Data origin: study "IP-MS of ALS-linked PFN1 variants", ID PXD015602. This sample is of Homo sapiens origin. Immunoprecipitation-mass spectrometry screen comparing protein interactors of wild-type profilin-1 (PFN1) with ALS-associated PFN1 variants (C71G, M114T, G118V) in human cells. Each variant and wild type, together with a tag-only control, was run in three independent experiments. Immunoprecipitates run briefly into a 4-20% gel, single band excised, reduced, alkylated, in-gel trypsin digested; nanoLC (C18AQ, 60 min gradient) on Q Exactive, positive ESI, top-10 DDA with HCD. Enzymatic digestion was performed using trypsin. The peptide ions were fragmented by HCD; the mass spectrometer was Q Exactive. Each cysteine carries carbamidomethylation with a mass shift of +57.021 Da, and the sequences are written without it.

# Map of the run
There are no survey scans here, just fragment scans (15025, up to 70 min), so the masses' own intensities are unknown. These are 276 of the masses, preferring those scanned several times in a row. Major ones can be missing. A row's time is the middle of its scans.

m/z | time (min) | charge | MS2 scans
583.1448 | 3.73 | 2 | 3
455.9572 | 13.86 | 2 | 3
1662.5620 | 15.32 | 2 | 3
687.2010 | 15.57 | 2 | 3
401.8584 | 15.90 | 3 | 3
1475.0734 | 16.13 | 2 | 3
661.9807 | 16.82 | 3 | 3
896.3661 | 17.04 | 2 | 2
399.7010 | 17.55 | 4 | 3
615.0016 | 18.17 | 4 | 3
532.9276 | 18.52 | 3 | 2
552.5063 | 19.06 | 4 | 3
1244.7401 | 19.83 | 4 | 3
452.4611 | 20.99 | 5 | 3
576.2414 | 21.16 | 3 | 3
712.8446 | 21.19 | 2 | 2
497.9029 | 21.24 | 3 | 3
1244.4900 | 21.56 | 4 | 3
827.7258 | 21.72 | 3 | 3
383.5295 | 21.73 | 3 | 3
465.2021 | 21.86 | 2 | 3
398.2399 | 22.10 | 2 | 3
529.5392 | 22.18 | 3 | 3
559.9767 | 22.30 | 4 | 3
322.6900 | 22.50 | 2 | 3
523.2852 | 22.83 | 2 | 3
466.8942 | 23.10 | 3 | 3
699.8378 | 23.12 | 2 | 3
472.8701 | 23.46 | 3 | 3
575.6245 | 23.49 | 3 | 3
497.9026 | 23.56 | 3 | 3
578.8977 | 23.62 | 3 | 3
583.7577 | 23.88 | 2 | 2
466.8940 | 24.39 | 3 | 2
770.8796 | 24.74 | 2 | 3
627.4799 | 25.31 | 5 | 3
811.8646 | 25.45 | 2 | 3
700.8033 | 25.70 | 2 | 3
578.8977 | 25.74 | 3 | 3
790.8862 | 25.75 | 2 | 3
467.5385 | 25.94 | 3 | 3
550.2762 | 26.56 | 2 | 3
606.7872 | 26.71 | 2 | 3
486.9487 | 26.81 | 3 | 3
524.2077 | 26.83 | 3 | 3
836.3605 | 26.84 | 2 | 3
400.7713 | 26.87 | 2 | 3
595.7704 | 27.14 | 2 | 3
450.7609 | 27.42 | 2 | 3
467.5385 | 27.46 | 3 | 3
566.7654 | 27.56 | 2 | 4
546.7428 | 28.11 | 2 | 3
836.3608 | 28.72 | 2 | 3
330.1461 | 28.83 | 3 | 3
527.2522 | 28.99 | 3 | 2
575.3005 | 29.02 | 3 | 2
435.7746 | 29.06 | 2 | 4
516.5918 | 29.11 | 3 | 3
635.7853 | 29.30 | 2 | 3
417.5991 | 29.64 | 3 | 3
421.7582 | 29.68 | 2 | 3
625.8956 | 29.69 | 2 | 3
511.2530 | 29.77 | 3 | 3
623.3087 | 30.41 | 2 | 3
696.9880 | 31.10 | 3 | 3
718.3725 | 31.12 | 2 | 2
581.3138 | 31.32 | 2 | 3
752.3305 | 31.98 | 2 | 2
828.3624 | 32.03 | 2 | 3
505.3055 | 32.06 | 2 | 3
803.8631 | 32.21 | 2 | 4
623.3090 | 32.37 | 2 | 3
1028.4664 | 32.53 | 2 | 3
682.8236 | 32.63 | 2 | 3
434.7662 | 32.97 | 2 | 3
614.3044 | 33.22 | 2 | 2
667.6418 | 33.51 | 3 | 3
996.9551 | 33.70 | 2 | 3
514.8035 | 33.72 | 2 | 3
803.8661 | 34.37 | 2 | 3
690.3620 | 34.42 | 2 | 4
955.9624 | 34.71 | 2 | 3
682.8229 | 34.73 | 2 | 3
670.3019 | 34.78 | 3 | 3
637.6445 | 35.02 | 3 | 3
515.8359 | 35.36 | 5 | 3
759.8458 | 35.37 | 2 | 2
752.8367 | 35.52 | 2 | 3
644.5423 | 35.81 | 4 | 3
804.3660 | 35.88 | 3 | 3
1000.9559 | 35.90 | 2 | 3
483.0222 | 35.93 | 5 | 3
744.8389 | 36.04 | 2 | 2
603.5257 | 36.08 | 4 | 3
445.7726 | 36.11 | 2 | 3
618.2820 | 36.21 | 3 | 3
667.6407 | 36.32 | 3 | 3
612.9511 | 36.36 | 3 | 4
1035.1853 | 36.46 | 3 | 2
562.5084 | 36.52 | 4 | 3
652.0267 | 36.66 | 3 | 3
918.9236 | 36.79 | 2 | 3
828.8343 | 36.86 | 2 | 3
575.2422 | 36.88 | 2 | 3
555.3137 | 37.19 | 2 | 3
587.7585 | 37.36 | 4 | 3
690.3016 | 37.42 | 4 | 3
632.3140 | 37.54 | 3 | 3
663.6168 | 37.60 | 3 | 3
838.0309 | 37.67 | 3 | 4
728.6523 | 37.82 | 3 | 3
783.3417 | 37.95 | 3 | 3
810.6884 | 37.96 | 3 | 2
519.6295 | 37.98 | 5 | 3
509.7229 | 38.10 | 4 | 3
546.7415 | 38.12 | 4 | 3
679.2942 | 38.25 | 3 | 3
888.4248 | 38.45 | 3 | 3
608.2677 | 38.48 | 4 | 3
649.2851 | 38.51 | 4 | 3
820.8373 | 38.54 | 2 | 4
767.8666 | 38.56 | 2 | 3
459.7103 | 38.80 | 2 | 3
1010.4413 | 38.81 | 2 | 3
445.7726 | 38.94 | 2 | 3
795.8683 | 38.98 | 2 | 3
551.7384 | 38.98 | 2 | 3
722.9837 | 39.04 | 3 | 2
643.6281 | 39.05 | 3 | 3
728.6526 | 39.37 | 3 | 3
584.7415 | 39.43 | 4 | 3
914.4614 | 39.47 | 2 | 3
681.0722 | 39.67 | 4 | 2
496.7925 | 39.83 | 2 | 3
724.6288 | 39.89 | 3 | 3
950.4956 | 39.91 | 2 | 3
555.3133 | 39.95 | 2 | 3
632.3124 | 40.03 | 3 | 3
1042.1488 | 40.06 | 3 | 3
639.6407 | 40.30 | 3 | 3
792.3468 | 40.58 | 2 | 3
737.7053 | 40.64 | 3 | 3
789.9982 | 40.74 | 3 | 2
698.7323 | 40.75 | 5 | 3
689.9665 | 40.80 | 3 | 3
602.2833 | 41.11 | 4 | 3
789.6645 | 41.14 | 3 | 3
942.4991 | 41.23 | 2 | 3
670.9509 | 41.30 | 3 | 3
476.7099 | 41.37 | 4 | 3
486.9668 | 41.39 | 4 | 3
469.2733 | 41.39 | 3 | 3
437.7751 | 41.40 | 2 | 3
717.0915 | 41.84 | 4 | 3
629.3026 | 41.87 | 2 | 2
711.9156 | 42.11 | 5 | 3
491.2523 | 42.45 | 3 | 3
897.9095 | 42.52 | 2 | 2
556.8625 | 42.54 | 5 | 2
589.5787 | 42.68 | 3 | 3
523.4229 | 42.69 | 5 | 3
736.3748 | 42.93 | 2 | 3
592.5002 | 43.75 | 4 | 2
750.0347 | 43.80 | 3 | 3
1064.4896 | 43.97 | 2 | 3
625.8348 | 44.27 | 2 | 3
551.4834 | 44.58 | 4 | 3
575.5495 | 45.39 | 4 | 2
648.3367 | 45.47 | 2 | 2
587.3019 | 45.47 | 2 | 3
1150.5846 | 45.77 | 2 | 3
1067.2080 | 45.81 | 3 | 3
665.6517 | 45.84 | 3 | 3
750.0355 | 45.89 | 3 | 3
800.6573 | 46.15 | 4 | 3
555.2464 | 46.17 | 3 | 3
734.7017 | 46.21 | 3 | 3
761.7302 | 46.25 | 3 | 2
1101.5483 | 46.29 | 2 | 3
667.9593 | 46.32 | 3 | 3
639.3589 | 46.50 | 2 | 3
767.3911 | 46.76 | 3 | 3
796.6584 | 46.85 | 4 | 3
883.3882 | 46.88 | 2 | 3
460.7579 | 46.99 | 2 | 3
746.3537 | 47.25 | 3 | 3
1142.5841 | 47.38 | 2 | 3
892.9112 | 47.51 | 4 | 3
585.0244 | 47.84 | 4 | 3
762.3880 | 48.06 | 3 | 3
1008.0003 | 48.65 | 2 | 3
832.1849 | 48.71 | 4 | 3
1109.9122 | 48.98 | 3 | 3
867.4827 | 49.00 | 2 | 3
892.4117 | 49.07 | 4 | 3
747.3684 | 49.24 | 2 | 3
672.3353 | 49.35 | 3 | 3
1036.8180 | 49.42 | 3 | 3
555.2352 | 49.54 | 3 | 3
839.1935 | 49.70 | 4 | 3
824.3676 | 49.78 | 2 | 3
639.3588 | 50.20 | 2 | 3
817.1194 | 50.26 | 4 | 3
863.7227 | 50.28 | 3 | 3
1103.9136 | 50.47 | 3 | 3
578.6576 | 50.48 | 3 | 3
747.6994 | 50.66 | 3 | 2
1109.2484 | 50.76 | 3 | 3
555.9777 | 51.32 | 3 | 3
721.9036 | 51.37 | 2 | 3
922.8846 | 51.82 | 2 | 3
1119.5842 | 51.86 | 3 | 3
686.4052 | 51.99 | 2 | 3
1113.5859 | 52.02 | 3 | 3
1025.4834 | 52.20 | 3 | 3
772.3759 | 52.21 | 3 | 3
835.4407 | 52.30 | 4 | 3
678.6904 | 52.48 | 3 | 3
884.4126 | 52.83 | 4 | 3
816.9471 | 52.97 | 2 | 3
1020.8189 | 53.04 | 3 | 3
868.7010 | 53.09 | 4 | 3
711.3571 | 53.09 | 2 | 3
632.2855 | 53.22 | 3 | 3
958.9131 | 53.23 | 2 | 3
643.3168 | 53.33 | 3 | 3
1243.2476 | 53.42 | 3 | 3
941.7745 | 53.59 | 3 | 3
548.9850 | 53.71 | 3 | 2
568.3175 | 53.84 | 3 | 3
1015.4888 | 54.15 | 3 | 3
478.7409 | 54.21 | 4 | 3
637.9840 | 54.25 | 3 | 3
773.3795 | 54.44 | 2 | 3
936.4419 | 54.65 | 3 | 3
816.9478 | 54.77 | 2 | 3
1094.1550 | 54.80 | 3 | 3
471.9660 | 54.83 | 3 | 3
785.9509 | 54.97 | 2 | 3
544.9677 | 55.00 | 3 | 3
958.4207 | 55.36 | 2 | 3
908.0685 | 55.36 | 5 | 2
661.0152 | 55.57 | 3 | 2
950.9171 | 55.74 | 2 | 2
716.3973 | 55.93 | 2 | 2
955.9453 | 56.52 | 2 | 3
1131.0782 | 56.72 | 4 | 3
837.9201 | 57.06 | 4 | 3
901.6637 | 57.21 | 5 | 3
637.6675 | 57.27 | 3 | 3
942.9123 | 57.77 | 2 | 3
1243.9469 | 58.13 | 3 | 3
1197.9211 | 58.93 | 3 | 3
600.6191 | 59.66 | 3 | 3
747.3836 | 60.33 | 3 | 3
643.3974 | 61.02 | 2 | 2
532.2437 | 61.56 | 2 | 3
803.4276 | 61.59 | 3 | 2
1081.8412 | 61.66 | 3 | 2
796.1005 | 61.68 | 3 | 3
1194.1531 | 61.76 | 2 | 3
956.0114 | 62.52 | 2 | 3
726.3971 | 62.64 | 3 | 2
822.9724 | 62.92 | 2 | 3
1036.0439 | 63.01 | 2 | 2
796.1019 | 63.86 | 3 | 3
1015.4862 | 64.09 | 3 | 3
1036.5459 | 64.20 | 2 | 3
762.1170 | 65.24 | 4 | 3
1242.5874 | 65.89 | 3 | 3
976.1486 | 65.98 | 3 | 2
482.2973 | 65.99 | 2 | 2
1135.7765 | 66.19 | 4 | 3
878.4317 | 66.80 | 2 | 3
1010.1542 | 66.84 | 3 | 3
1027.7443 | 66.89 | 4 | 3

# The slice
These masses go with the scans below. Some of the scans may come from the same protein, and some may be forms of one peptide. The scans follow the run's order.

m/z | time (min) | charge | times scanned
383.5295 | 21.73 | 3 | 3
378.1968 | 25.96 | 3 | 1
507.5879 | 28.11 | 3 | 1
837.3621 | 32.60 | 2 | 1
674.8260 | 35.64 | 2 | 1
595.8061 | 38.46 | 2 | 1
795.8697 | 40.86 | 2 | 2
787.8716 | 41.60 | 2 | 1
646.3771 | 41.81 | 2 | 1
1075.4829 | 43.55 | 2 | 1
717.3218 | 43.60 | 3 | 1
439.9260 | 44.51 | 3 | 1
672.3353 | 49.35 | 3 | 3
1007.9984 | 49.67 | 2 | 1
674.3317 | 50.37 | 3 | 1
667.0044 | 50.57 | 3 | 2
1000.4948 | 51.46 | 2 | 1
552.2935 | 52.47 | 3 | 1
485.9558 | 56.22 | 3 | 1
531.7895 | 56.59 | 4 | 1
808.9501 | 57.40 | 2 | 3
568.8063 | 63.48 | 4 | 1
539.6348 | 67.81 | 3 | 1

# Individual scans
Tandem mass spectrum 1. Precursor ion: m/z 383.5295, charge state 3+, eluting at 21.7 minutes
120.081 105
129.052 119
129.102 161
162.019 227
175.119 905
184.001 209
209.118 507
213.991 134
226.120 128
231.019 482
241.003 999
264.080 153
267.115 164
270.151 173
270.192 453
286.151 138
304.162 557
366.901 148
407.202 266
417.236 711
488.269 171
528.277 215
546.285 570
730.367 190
Hits: {"RLM(ox)ADELER": "99%"}
Source protein: Protein diaphanous homolog 1 (DIAPH1, O60610)
Peak annotations:
y1 175.119
y2 304.162
y4 546.285
b2 270.192
b3^2 209.118
b4 488.269
y2-H2O 286.151
y4-H2O 528.277

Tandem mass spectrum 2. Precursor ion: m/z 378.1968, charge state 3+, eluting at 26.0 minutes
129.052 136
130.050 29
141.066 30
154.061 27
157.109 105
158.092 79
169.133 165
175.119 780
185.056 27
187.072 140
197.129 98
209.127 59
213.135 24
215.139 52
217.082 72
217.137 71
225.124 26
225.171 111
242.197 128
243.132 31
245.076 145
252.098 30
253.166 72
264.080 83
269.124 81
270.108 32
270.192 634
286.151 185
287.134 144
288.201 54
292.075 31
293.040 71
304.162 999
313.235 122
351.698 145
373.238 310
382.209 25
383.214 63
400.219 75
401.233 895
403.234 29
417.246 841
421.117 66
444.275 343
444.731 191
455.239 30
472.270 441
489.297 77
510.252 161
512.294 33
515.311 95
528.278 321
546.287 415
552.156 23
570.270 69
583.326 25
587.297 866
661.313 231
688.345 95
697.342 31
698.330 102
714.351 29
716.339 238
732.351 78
Compared with scan 1, the neutral mass is about 16.00 Da lighter. Recurring here: scan 1's b2, y1, y2 and y4. Moved by the same mass: that scan's b4 to 472.270.
Hits: {"RLMADELER": "99%"}
Source protein: Protein diaphanous homolog 1 (DIAPH1, O60610)
Peak annotations:
y1 175.119
y2 304.162
y3 417.246
y3^2 209.127
y4 546.287
y5 661.313
y6 732.351
b2 270.192
b3 401.233
b4 472.270
b5 587.297
b6 716.339
y1-H2O 157.109
y1-NH3 158.092
y2-H2O 286.151
y2-NH3 287.134
y3-NH3 400.219
y4-H2O 528.278
b2-NH3 253.166
b4-NH3 455.239
b5-NH3 570.270
b6-H2O 698.330
a2 242.197
a3 373.238
a4 444.275
a6 688.345
AD internal 187.072
EL-CO internal 215.139
DE-CO internal 217.082
EL-H2O internal 225.124
EL internal 243.132
DE internal 245.076

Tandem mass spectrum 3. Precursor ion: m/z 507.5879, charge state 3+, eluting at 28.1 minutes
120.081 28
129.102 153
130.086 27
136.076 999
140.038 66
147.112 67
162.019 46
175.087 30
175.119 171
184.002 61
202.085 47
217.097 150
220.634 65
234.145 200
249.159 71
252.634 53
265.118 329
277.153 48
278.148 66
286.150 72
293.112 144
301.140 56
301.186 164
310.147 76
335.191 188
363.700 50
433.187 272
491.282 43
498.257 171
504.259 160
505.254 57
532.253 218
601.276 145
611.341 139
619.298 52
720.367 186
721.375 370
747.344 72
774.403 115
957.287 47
Hits: {"REM(ox)VSQYLYTSK": "90%"}
Source protein: Protein diaphanous homolog 1 (DIAPH1, O60610)
Peak annotations:
y1 147.112
y2 234.145
y3 335.191
y4 498.257
y5 611.341
y6 774.403
b2 286.150
b3 433.187
b3^2 217.097
b4 532.253
b5^2 310.147
b6 747.344
y1-H2O 129.102
y1-NH3 130.086
b5-H2O 601.276
b5-H2O^2 301.140
a4 504.259
YL-CO internal 249.159
YT internal 265.118
YL internal 277.153
Y immonium 136.076

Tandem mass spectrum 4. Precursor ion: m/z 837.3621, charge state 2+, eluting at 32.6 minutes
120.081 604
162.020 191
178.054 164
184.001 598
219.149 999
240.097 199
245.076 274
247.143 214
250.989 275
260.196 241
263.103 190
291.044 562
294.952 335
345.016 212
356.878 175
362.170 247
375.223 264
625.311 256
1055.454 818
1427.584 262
Hits: {"VFDEQGEEDSYDLK": "90%"}
Source protein: Protein diaphanous homolog 1 (DIAPH1, O60610)
Peak annotations:
y2 260.196
y3 375.223
y5 625.311
y9 1055.454
y12 1427.584
b2 247.143
b3 362.170
a2 219.149
DE internal 245.076
FD internal 263.103
F immonium 120.081

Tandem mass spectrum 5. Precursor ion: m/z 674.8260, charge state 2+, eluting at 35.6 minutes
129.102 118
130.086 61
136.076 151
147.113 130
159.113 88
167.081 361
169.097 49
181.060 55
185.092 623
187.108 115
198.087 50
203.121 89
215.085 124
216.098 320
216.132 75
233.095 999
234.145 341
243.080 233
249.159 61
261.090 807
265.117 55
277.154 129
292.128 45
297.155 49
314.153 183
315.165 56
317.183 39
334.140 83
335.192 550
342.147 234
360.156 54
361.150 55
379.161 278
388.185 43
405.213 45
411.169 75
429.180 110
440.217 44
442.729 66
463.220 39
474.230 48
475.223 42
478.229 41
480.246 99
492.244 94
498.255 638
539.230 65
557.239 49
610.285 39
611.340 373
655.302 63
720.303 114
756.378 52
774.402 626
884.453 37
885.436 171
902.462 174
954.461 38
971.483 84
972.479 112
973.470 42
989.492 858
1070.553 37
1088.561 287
Against scan 3, the neutral mass is about 172.10 Da lighter. Recurring here: scan 3's y1, y2, y3, y4, y5 and y6. Moved by the same mass: scan 3's b3 to 261.090 (b2 here), b4 to 360.156 (b3 here).
Hits: {"EMVSQYLYTSK": "99%"}
Source protein: Protein diaphanous homolog 1 (DIAPH1, O60610)
Peak annotations:
y1 147.113
y2 234.145
y3 335.192
y4 498.255
y5 611.340
y6 774.402
y7 902.462
y8 989.492
y9 1088.561
b2 261.090
b3 360.156
y1-H2O 129.102
y1-NH3 130.086
y2-H2O 216.132
y3-H2O 317.183
y4-H2O 480.246
y7-H2O 884.453
y7-NH3 885.436
y7-H2O^2 442.729
y8-H2O 971.483
y9-H2O 1070.553
b2-H2O 243.080
b3-H2O 342.147
b4-H2O 429.180
b5-H2O 557.239
b6-H2O 720.303
a2 233.095
VS-CO internal 159.113
VS-H2O internal 169.097
VS internal 187.108
SQ-H2O internal 198.087
SQ internal 216.098
YL-CO internal 249.159
YT internal 265.117
YL internal 277.154
QY internal 292.128
VSQ-H2O internal 297.155
VSQ internal 315.165
SQY-H2O internal 361.150
SQY internal 379.161
QYL internal 405.213
YLY internal 440.217
VSQY internal 478.229
SQYL internal 492.244
Y immonium 136.076

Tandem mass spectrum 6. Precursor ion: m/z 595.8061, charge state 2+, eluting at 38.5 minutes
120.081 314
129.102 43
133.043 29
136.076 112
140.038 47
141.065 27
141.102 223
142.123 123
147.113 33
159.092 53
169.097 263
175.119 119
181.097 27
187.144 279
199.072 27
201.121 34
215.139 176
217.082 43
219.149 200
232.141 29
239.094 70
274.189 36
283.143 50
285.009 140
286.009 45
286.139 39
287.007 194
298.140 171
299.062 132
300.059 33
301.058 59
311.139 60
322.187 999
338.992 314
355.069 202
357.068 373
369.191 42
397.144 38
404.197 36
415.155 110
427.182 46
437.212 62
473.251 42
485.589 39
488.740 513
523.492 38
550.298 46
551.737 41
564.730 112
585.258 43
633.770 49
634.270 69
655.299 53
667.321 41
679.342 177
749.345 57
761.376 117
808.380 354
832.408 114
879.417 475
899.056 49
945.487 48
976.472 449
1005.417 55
Hits: {"ITPAEELDFR": "99%"}
Source protein: Protein diaphanous homolog 1 (DIAPH1, O60610)
Peak annotations:
y1 175.119
y2 322.187
y3 437.212
y4 550.298
y5 679.342
y6 808.380
y7 879.417
y8 976.472
y8^2 488.740
b2 215.139
a2 187.144
PA-CO internal 141.102
PA internal 169.097
PAE internal 298.140
PAEE internal 427.182
F immonium 120.081

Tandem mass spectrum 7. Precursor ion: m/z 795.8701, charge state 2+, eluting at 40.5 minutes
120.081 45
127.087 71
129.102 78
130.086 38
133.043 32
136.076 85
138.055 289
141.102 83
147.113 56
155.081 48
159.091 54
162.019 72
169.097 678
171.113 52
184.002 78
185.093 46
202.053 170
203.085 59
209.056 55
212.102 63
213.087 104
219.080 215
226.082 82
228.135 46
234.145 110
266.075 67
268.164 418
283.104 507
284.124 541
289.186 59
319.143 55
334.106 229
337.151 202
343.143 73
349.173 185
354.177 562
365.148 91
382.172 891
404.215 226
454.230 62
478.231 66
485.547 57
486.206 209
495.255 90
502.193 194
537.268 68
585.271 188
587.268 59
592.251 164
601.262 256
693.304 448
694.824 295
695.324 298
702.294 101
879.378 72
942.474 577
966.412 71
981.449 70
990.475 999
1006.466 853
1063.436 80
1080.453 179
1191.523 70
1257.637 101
Hits: {"AM(ox)DPAVPNMMIDAAK": "99%"}
Source protein: Protein diaphanous homolog 1 (DIAPH1, O60610)
Peak annotations:
y1 147.113
y3 289.186
y4 404.215
y9 990.475
y12 1257.637
b2 219.080
b3 334.106
b5 502.193
b6 601.262
y1-H2O 129.102
y1-NH3 130.086
b2-CH4SO 155.081
b6-CH4SO 537.268

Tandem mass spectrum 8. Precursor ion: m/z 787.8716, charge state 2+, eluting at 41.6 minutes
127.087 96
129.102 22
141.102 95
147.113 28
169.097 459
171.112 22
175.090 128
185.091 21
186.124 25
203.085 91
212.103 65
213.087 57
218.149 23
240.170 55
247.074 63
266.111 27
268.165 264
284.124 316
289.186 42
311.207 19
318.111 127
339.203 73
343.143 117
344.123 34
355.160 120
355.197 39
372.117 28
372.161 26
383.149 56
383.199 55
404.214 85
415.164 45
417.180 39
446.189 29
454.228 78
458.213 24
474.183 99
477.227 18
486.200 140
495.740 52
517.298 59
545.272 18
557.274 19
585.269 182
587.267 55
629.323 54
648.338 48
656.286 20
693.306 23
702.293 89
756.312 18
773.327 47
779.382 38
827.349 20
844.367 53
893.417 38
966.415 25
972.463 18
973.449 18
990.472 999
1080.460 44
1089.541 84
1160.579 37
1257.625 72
Relative to scan 7, this peptide measures about 16.00 Da lighter. Shared peaks include that scan's y1, y3, y4, y9 and y12. Moved by the same mass: scan 7's b2 to 203.085, b3 to 318.111, b5 to 486.200, b6 to 585.269.
Hits: {"AMDPAVPNMMIDAAK": "99%"}
Source protein: Protein diaphanous homolog 1 (DIAPH1, O60610)
Peak annotations:
y1 147.113
y2 218.149
y3 289.186
y4 404.214
y5 517.298
y6 648.338
y7 779.382
y8 893.417
y9 990.472
y9^2 495.740
y10 1089.541
y10^2 545.272
y11 1160.579
y12 1257.625
y12^2 629.323
b2 203.085
b3 318.111
b4 415.164
b5 486.200
b6 585.269
y1-H2O 129.102
y9-H2O 972.463
y9-NH3 973.449
a2 175.090
a6 557.274
PA-CO internal 141.102
PA internal 169.097
AV internal 171.112
DP-CO internal 185.091
PN internal 212.103
DP internal 213.087
MD internal 247.074
PAV internal 268.165
DPA internal 284.124
PNM internal 343.143
PNMM internal 474.183
PNMMI internal 587.267
PNMMID internal 702.293

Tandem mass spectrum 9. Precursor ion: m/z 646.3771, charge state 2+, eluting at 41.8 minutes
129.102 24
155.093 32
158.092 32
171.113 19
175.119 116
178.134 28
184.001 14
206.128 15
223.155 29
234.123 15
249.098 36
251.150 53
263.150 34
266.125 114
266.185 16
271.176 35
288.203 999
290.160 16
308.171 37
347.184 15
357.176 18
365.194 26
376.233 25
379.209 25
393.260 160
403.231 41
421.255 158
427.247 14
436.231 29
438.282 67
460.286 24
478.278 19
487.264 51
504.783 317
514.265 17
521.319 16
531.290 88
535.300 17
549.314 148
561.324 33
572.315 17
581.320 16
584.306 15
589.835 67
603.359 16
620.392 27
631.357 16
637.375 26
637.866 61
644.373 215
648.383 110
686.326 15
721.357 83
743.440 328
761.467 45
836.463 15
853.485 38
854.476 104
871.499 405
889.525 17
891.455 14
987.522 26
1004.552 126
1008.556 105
Hits: {"LGLHQVLQDLR": "99%"}
Source protein: Protein diaphanous homolog 1 (DIAPH1, O60610)
Peak annotations:
y1 175.119
y2 288.203
y3 403.231
y4 531.290
y5 644.373
y6 743.440
y7 871.499
y8 1008.556
y8^2 504.783
y9^2 561.324
y10^2 589.835
b2 171.113
b4 421.255
b5 549.314
b6 648.383
b7 761.467
b8 889.525
b9 1004.552
y1-NH3 158.092
y2-NH3 271.176
y4-NH3 514.265
y7-H2O 853.485
y7-NH3 854.476
y7-H2O^2 427.247
y10-NH3^2 581.320
b3-H2O 266.185
b6-NH3 631.357
b9-NH3 987.522
a4 393.260
a5 521.319
prec-H2O^2 637.375
prec-NH3^2 637.866
LH-CO internal 223.155
LH internal 251.150
HQ internal 266.125
GLH internal 308.171
LQD internal 357.176
HQV internal 365.194
LHQ internal 379.209
GLHQ internal 436.231
LHQV internal 478.278

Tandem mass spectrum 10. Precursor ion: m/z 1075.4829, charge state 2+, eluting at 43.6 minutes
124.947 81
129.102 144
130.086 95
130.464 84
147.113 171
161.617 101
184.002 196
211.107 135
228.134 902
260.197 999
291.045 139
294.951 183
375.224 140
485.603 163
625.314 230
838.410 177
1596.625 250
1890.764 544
Hits: {"VQLNVFDEQGEEDSYDLK, carrying a sodium ion in place of a proton (+21.982 Da) at an undetermined site": "40%"}
Source protein: Protein diaphanous homolog 1 (DIAPH1, O60610), if the peptide is right
Peak annotations:
y1 147.113
y2 260.197
y3 375.224
y5 625.314
y13 1596.625
b2 228.134
b7 838.410
b16 1890.764
y1-H2O 129.102
y1-NH3 130.086
b2-NH3 211.107

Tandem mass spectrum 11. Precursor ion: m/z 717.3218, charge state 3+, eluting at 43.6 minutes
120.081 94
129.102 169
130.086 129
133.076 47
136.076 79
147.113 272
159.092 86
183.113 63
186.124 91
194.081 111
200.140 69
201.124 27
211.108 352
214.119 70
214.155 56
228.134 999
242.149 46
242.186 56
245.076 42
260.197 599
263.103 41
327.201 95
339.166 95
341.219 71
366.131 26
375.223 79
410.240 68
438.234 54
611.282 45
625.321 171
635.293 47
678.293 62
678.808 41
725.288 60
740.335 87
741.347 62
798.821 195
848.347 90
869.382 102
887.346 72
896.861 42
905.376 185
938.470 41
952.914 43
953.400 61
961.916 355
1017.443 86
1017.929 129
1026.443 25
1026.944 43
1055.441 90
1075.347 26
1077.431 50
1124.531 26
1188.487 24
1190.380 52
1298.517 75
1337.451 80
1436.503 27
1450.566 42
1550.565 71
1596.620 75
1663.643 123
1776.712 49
Against scan 4, the neutral mass is about 476.23 Da heavier. Recurring here: scan 4's y2, y3, y5 and y9.
Hits: {"VQLNVFDEQGEEDSYDLK + a sodium ion in place of a proton (+21.982 Da) (site open)": "90%"}
Source protein: Protein diaphanous homolog 1 (DIAPH1, O60610)
Peak annotations:
y1 147.113
y2 260.197
y3 375.223
y5 625.321
y7 869.382
y9 1055.441
y12^2 725.288
y13 1596.620
y13^2 798.821
y14^2 848.347
y15^2 905.376
y16^2 961.916
b2 228.134
b3 341.219
y1-H2O 129.102
y1-NH3 130.086
y2-H2O 242.186
y15-NH3^2 896.861
y16-H2O^2 952.914
y16-NH3^2 953.400
y17-NH3^2 1017.443
b2-NH3 211.108
b4-NH3 438.234
a2 200.140
NV-CO internal 186.124
NV internal 214.119
QL-CO internal 214.155
QL internal 242.149
ED internal 245.076
FD internal 263.103
LNV internal 327.201
DSY internal 366.131
F immonium 120.081
Y immonium 136.076

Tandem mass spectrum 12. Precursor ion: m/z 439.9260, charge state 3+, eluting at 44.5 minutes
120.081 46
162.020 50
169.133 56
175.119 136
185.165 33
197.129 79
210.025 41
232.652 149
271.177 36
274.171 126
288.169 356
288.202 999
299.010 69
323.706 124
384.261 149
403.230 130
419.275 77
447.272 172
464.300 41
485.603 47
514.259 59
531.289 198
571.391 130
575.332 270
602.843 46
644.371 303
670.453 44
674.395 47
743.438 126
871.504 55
Compared with scan 9, the neutral mass is about 26.02 Da heavier. Recurring here: scan 9's y1, y2, y3, y4, y5, y6 and y7. Shifted by that mass: that scan's b2 to 197.129, b4 to 447.272, b5 to 575.332, b6 to 674.395.
Hits: {"(+26)-LGLHQVLQDLR": "80%"}
Source protein: Protein diaphanous homolog 1 (DIAPH1, O60610), if the peptide is right
Peak annotations:
y1 175.119
y2 288.202
y3 403.230
y4 531.289
y5 644.371
y6 743.438
y7 871.504
b2 197.129
b4 447.272
b5 575.332
b5^2 288.169
b6 674.395
y2-NH3 271.177
y4-NH3 514.259
a2 169.133
a4 419.275

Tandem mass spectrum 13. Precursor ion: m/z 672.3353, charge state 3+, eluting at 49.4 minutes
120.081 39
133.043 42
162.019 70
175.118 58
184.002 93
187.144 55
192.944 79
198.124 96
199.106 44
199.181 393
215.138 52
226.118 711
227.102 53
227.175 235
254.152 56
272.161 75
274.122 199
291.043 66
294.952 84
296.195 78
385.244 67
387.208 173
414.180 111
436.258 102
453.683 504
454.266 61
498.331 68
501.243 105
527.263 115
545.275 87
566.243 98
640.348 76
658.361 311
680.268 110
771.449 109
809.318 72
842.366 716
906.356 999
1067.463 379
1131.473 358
Hits: {"LLSALCILPQPEDM(ox)NER": "99%"}
Source protein: Protein diaphanous homolog 1 (DIAPH1, O60610)
Peak annotations:
y1 175.118
y5 680.268
y6 809.318
y7 906.356
y7^2 453.683
y9 1131.473
y9^2 566.243
b2 227.175
b4 385.244
b5 498.331
b6 658.361
b7 771.449
y4-CH4SO 501.243
y4-H2O^2 274.122
y7-CH4SO 842.366
b3-H2O 296.195
b6-H2O 640.348
a2 199.181
PQ-CO internal 198.124
PE-CO internal 199.106
PQ internal 226.118
PE internal 227.102
LSA-H2O internal 254.152
LSA internal 272.161
LCI internal 387.208
LPQP internal 436.258
C(cam) immonium 133.043

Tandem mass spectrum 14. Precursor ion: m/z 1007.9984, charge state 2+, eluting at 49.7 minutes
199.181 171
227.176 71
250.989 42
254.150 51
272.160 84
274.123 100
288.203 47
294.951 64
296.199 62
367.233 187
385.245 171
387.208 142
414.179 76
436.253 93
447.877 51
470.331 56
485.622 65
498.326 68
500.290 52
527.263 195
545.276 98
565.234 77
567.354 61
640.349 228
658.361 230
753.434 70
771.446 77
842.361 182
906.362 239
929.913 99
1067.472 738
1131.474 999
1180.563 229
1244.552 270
Same neutral mass as scan 13, in a different charge state and at about the same time. Shared peaks include that scan's b2, b4, b5, b6, b7, y7 and y9.
Hits: {"LLSALCILPQPEDM(ox)NER": "99%"}
Source protein: Protein diaphanous homolog 1 (DIAPH1, O60610)
Peak annotations:
y4 565.234
y7 906.362
y9 1131.474
y10 1244.552
b2 227.176
b4 385.245
b5 498.326
b6 658.361
b7 771.446
y7-CH4SO 842.361
y9-CH4SO 1067.472
y10-CH4SO 1180.563
b3-H2O 296.199
b4-H2O 367.233
b6-H2O 640.349
b7-H2O 753.434
a2 199.181
a5 470.331
LSA-H2O internal 254.150
LSA internal 272.160
LC internal 274.123
LCI internal 387.208
LPQP internal 436.253
LCIL internal 500.290

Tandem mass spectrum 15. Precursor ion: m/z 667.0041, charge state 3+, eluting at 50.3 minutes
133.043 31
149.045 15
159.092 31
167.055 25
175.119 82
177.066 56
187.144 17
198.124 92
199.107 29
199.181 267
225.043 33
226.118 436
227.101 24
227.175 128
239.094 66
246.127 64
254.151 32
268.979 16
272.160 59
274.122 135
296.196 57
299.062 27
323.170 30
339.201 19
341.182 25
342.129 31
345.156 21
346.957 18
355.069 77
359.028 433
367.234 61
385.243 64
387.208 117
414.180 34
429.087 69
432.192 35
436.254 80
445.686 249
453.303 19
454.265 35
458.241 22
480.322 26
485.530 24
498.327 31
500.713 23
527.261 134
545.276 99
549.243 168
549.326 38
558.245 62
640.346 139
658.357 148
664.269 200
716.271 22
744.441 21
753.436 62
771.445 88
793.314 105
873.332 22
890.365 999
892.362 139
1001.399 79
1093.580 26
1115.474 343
Relative to scan 14, this peptide measures about 15.99 Da lighter. The peaks in common include that scan's b2, b4, b5, b6 and b7. Moved by the same mass: that scan's y4 to 549.243, y7 to 890.365, y9 to 1115.474.
Hits: {"LLSALCILPQPEDMNER": "99%"}
Source protein: Protein diaphanous homolog 1 (DIAPH1, O60610)
Peak annotations:
y1 175.119
y4 549.243
y5 664.269
y6 793.314
y7 890.365
y7^2 445.686
y9 1115.474
y9^2 558.245
b2 227.175
b4 385.243
b5 498.327
b6 658.357
b7 771.445
y7-NH3 873.332
y8-NH3 1001.399
y8-H2O^2 500.713
b3-H2O 296.196
b4-H2O 367.234
b5-H2O 480.322
b6-H2O 640.346
b7-H2O 753.436
a2 199.181
PQ-CO internal 198.124
PE-CO internal 199.107
PQ internal 226.118
PE internal 227.101
LC-CO internal 246.127
LSA-H2O internal 254.151
LSA internal 272.160
LC internal 274.122
PQP internal 323.170
LPQ internal 339.201
PED internal 342.129
ALC internal 345.156
LCI internal 387.208
SALC internal 432.192
LPQP internal 436.254
ALCI internal 458.241
C(cam) immonium 133.043

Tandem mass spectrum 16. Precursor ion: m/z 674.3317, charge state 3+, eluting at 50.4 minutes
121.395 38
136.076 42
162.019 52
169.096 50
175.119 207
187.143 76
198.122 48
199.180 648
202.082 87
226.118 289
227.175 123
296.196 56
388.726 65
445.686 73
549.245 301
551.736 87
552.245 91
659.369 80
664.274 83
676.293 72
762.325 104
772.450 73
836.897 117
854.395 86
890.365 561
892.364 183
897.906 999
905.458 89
Hits: no peptide assigned

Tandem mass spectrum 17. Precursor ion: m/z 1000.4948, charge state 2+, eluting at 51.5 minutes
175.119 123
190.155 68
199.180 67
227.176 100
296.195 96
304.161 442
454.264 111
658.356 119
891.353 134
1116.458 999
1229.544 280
Against scan 15, the neutral mass is about 0.98 Da heavier. Recurring here: that scan's b2, b6 and y1. Moved by the same mass: scan 15's y7 to 891.353, y9 to 1116.458.
Hits: {"LLSALCILPQPEDMN(deam)ER": "90%"}
Source protein: Protein diaphanous homolog 1 (DIAPH1, O60610)
Peak annotations:
y1 175.119
y2 304.161
y7 891.353
y9 1116.458
y10 1229.544
b2 227.176
b6 658.356
b3-H2O 296.195
a2 199.180

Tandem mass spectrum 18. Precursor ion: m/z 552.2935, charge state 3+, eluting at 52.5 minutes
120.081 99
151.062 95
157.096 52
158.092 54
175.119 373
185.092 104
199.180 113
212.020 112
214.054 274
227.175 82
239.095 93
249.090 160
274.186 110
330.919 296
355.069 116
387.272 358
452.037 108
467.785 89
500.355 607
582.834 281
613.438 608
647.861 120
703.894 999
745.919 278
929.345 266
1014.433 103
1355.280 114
Hits: {"TM(ox)LETEEGILLLVR with a sodium ion in place of a proton (+21.982 Da); the site is not settled": "90%"}
Source protein: Protein diaphanous homolog 1 (DIAPH1, O60610)
Peak annotations:
y1 175.119
y2 274.186
y3 387.272
y4 500.355
y5 613.438
y8^2 467.785
y10^2 582.834
y12^2 703.894
b2 249.090
b8 929.345
y1-NH3 158.092
b2-CH4SO 185.092
IL-CO internal 199.180
IL internal 227.175

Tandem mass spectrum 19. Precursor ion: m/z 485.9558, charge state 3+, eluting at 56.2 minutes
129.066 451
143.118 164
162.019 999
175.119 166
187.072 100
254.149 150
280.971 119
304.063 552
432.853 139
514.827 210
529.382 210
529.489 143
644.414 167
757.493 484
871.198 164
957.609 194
Hits: {"GAEGLASLLDILKR": "99%"}
Source protein: Protein diaphanous homolog 1 (DIAPH1, O60610)
Peak annotations:
y1 175.119
y4 529.382
y5 644.414
y6 757.493
y8 957.609
y9^2 514.827
b2 129.066
EG internal 187.072

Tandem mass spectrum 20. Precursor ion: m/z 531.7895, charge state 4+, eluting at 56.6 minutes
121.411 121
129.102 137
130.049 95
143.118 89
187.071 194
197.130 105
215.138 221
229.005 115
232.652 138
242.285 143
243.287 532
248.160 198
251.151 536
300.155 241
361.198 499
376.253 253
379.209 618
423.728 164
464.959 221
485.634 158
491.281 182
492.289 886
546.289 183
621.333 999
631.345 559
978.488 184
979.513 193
Hits: {"HLQIEIEGLIDQMIDKTK": "99%"}
Source protein: Protein diaphanous homolog 1 (DIAPH1, O60610)
Peak annotations:
y2 248.160
y3 376.253
y4 491.281
y8 978.488
y9^2 546.289
b2 251.151
b3 379.209
b4 492.289
b5 621.333
b11^2 631.345
y1-H2O 129.102
b3-H2O 361.198
b7-NH3^2 423.728
EG internal 187.071
IEG internal 300.155

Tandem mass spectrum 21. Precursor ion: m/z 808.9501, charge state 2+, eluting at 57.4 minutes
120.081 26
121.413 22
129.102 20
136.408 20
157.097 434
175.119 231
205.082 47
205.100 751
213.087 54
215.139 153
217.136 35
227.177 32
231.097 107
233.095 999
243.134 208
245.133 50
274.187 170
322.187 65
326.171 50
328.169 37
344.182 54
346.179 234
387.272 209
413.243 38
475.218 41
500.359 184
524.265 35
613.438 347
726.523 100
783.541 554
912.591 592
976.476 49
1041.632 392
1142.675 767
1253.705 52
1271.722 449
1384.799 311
Relative to scan 18, the neutral mass is about 37.97 Da lighter. Shared peaks include scan 18's y1, y2, y3, y4 and y5.
Hits: {"TMLETEEGILLLVR": "99%"}
Source protein: Protein diaphanous homolog 1 (DIAPH1, O60610)
Peak annotations:
y1 175.119
y2 274.187
y3 387.272
y4 500.359
y5 613.438
y6 726.523
y7 783.541
y8 912.591
y9 1041.632
y10 1142.675
y11 1271.722
y12 1384.799
b2 233.095
b3 346.179
b4 475.218
y11-H2O 1253.705
b3-H2O 328.169
a2 205.100
ET-H2O internal 213.087
LE-CO internal 215.139
ML-CO internal 217.136
IL internal 227.177
ET internal 231.097
LE internal 243.134
ML internal 245.133
LET-H2O internal 326.171
LET internal 344.182

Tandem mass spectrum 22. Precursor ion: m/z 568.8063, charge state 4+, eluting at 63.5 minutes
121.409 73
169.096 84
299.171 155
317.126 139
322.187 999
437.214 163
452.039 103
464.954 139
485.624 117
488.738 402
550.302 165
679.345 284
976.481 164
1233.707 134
Against scan 6, the neutral mass is about 1081.60 Da heavier. Shared peaks include that scan's y2, y3, y4, y5, y8 and y8^2.
Hits: {"VGCLQLINALITPAEELDFR": "90%"}
Source protein: Protein diaphanous homolog 1 (DIAPH1, O60610)
Peak annotations:
y2 322.187
y3 437.214
y4 550.302
y5 679.345
y8 976.481
y8^2 488.738
b3 317.126
PA internal 169.096
INA internal 299.171

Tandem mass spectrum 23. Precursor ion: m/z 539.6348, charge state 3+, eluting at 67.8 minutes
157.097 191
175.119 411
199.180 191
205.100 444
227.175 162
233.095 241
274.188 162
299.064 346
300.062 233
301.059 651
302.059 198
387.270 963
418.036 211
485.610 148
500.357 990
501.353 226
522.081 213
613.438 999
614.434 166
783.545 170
Same neutral mass as scan 21, at another charge, but 10 min later. The peaks in common include scan 21's b2, y1, y2, y3, y4, y5 and y7.
Hits: {"TMLETEEGILLLVR": "99%"}
Source protein: Protein diaphanous homolog 1 (DIAPH1, O60610)
Peak annotations:
y1 175.119
y2 274.188
y3 387.270
y4 500.357
y5 613.438
y7 783.545
b2 233.095
a2 205.100
IL-CO internal 199.180
IL internal 227.175

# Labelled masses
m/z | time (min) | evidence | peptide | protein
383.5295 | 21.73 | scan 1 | RLM(ox)ADELER | DIAPH1
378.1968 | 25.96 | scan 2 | RLMADELER | DIAPH1
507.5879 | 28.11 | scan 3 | REM(ox)VSQYLYTSK | DIAPH1
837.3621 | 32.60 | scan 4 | VFDEQGEEDSYDLK | DIAPH1
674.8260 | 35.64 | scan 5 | EMVSQYLYTSK | DIAPH1
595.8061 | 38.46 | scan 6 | ITPAEELDFR | DIAPH1
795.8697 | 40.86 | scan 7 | AM(ox)DPAVPNMMIDAAK | DIAPH1
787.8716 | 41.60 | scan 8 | AMDPAVPNMMIDAAK | DIAPH1
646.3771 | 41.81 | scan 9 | LGLHQVLQDLR | DIAPH1
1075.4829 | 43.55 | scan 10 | VQLNVFDEQGEEDSYDLK with a sodium ion in place of a proton (+21.982 Da) (unlocalised) (only a guess) | DIAPH1, if the peptide is right
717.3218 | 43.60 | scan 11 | VQLNVFDEQGEEDSYDLK and a sodium ion in place of a proton (+21.982 Da), position not fixed by the fragments | DIAPH1
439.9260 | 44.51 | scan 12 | (+26)-LGLHQVLQDLR (uncertain) | DIAPH1, if the peptide is right
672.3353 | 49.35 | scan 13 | LLSALCILPQPEDM(ox)NER | DIAPH1
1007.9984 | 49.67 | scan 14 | LLSALCILPQPEDM(ox)NER | DIAPH1
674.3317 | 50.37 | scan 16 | unknown | -
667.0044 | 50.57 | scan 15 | LLSALCILPQPEDMNER | DIAPH1
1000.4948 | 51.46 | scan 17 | LLSALCILPQPEDMN(deam)ER | DIAPH1
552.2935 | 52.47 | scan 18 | TM(ox)LETEEGILLLVR, carrying a sodium ion in place of a proton (+21.982 Da) at an undetermined site | DIAPH1
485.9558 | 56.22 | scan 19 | GAEGLASLLDILKR | DIAPH1
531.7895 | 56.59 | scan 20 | HLQIEIEGLIDQMIDKTK | DIAPH1
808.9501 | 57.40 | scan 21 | TMLETEEGILLLVR | DIAPH1
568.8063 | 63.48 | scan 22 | VGCLQLINALITPAEELDFR | DIAPH1
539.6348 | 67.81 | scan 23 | TMLETEEGILLLVR | DIAPH1

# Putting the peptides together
- Scans 1, 2, 3, 4, 5, 6, 7, 8, 9, 11, 13, 14, 15, 17, 18, 19, 20, 21, 22 and 23: 13 peptides of Protein diaphanous homolog 1 (DIAPH1, O60610). These scans cover residues 43-51, 122-133, 184-197, 233-278, 312-331, 341-351, 360-377 and 456-473 of its 1272 residues. Scans 10 and 12 may belong here too.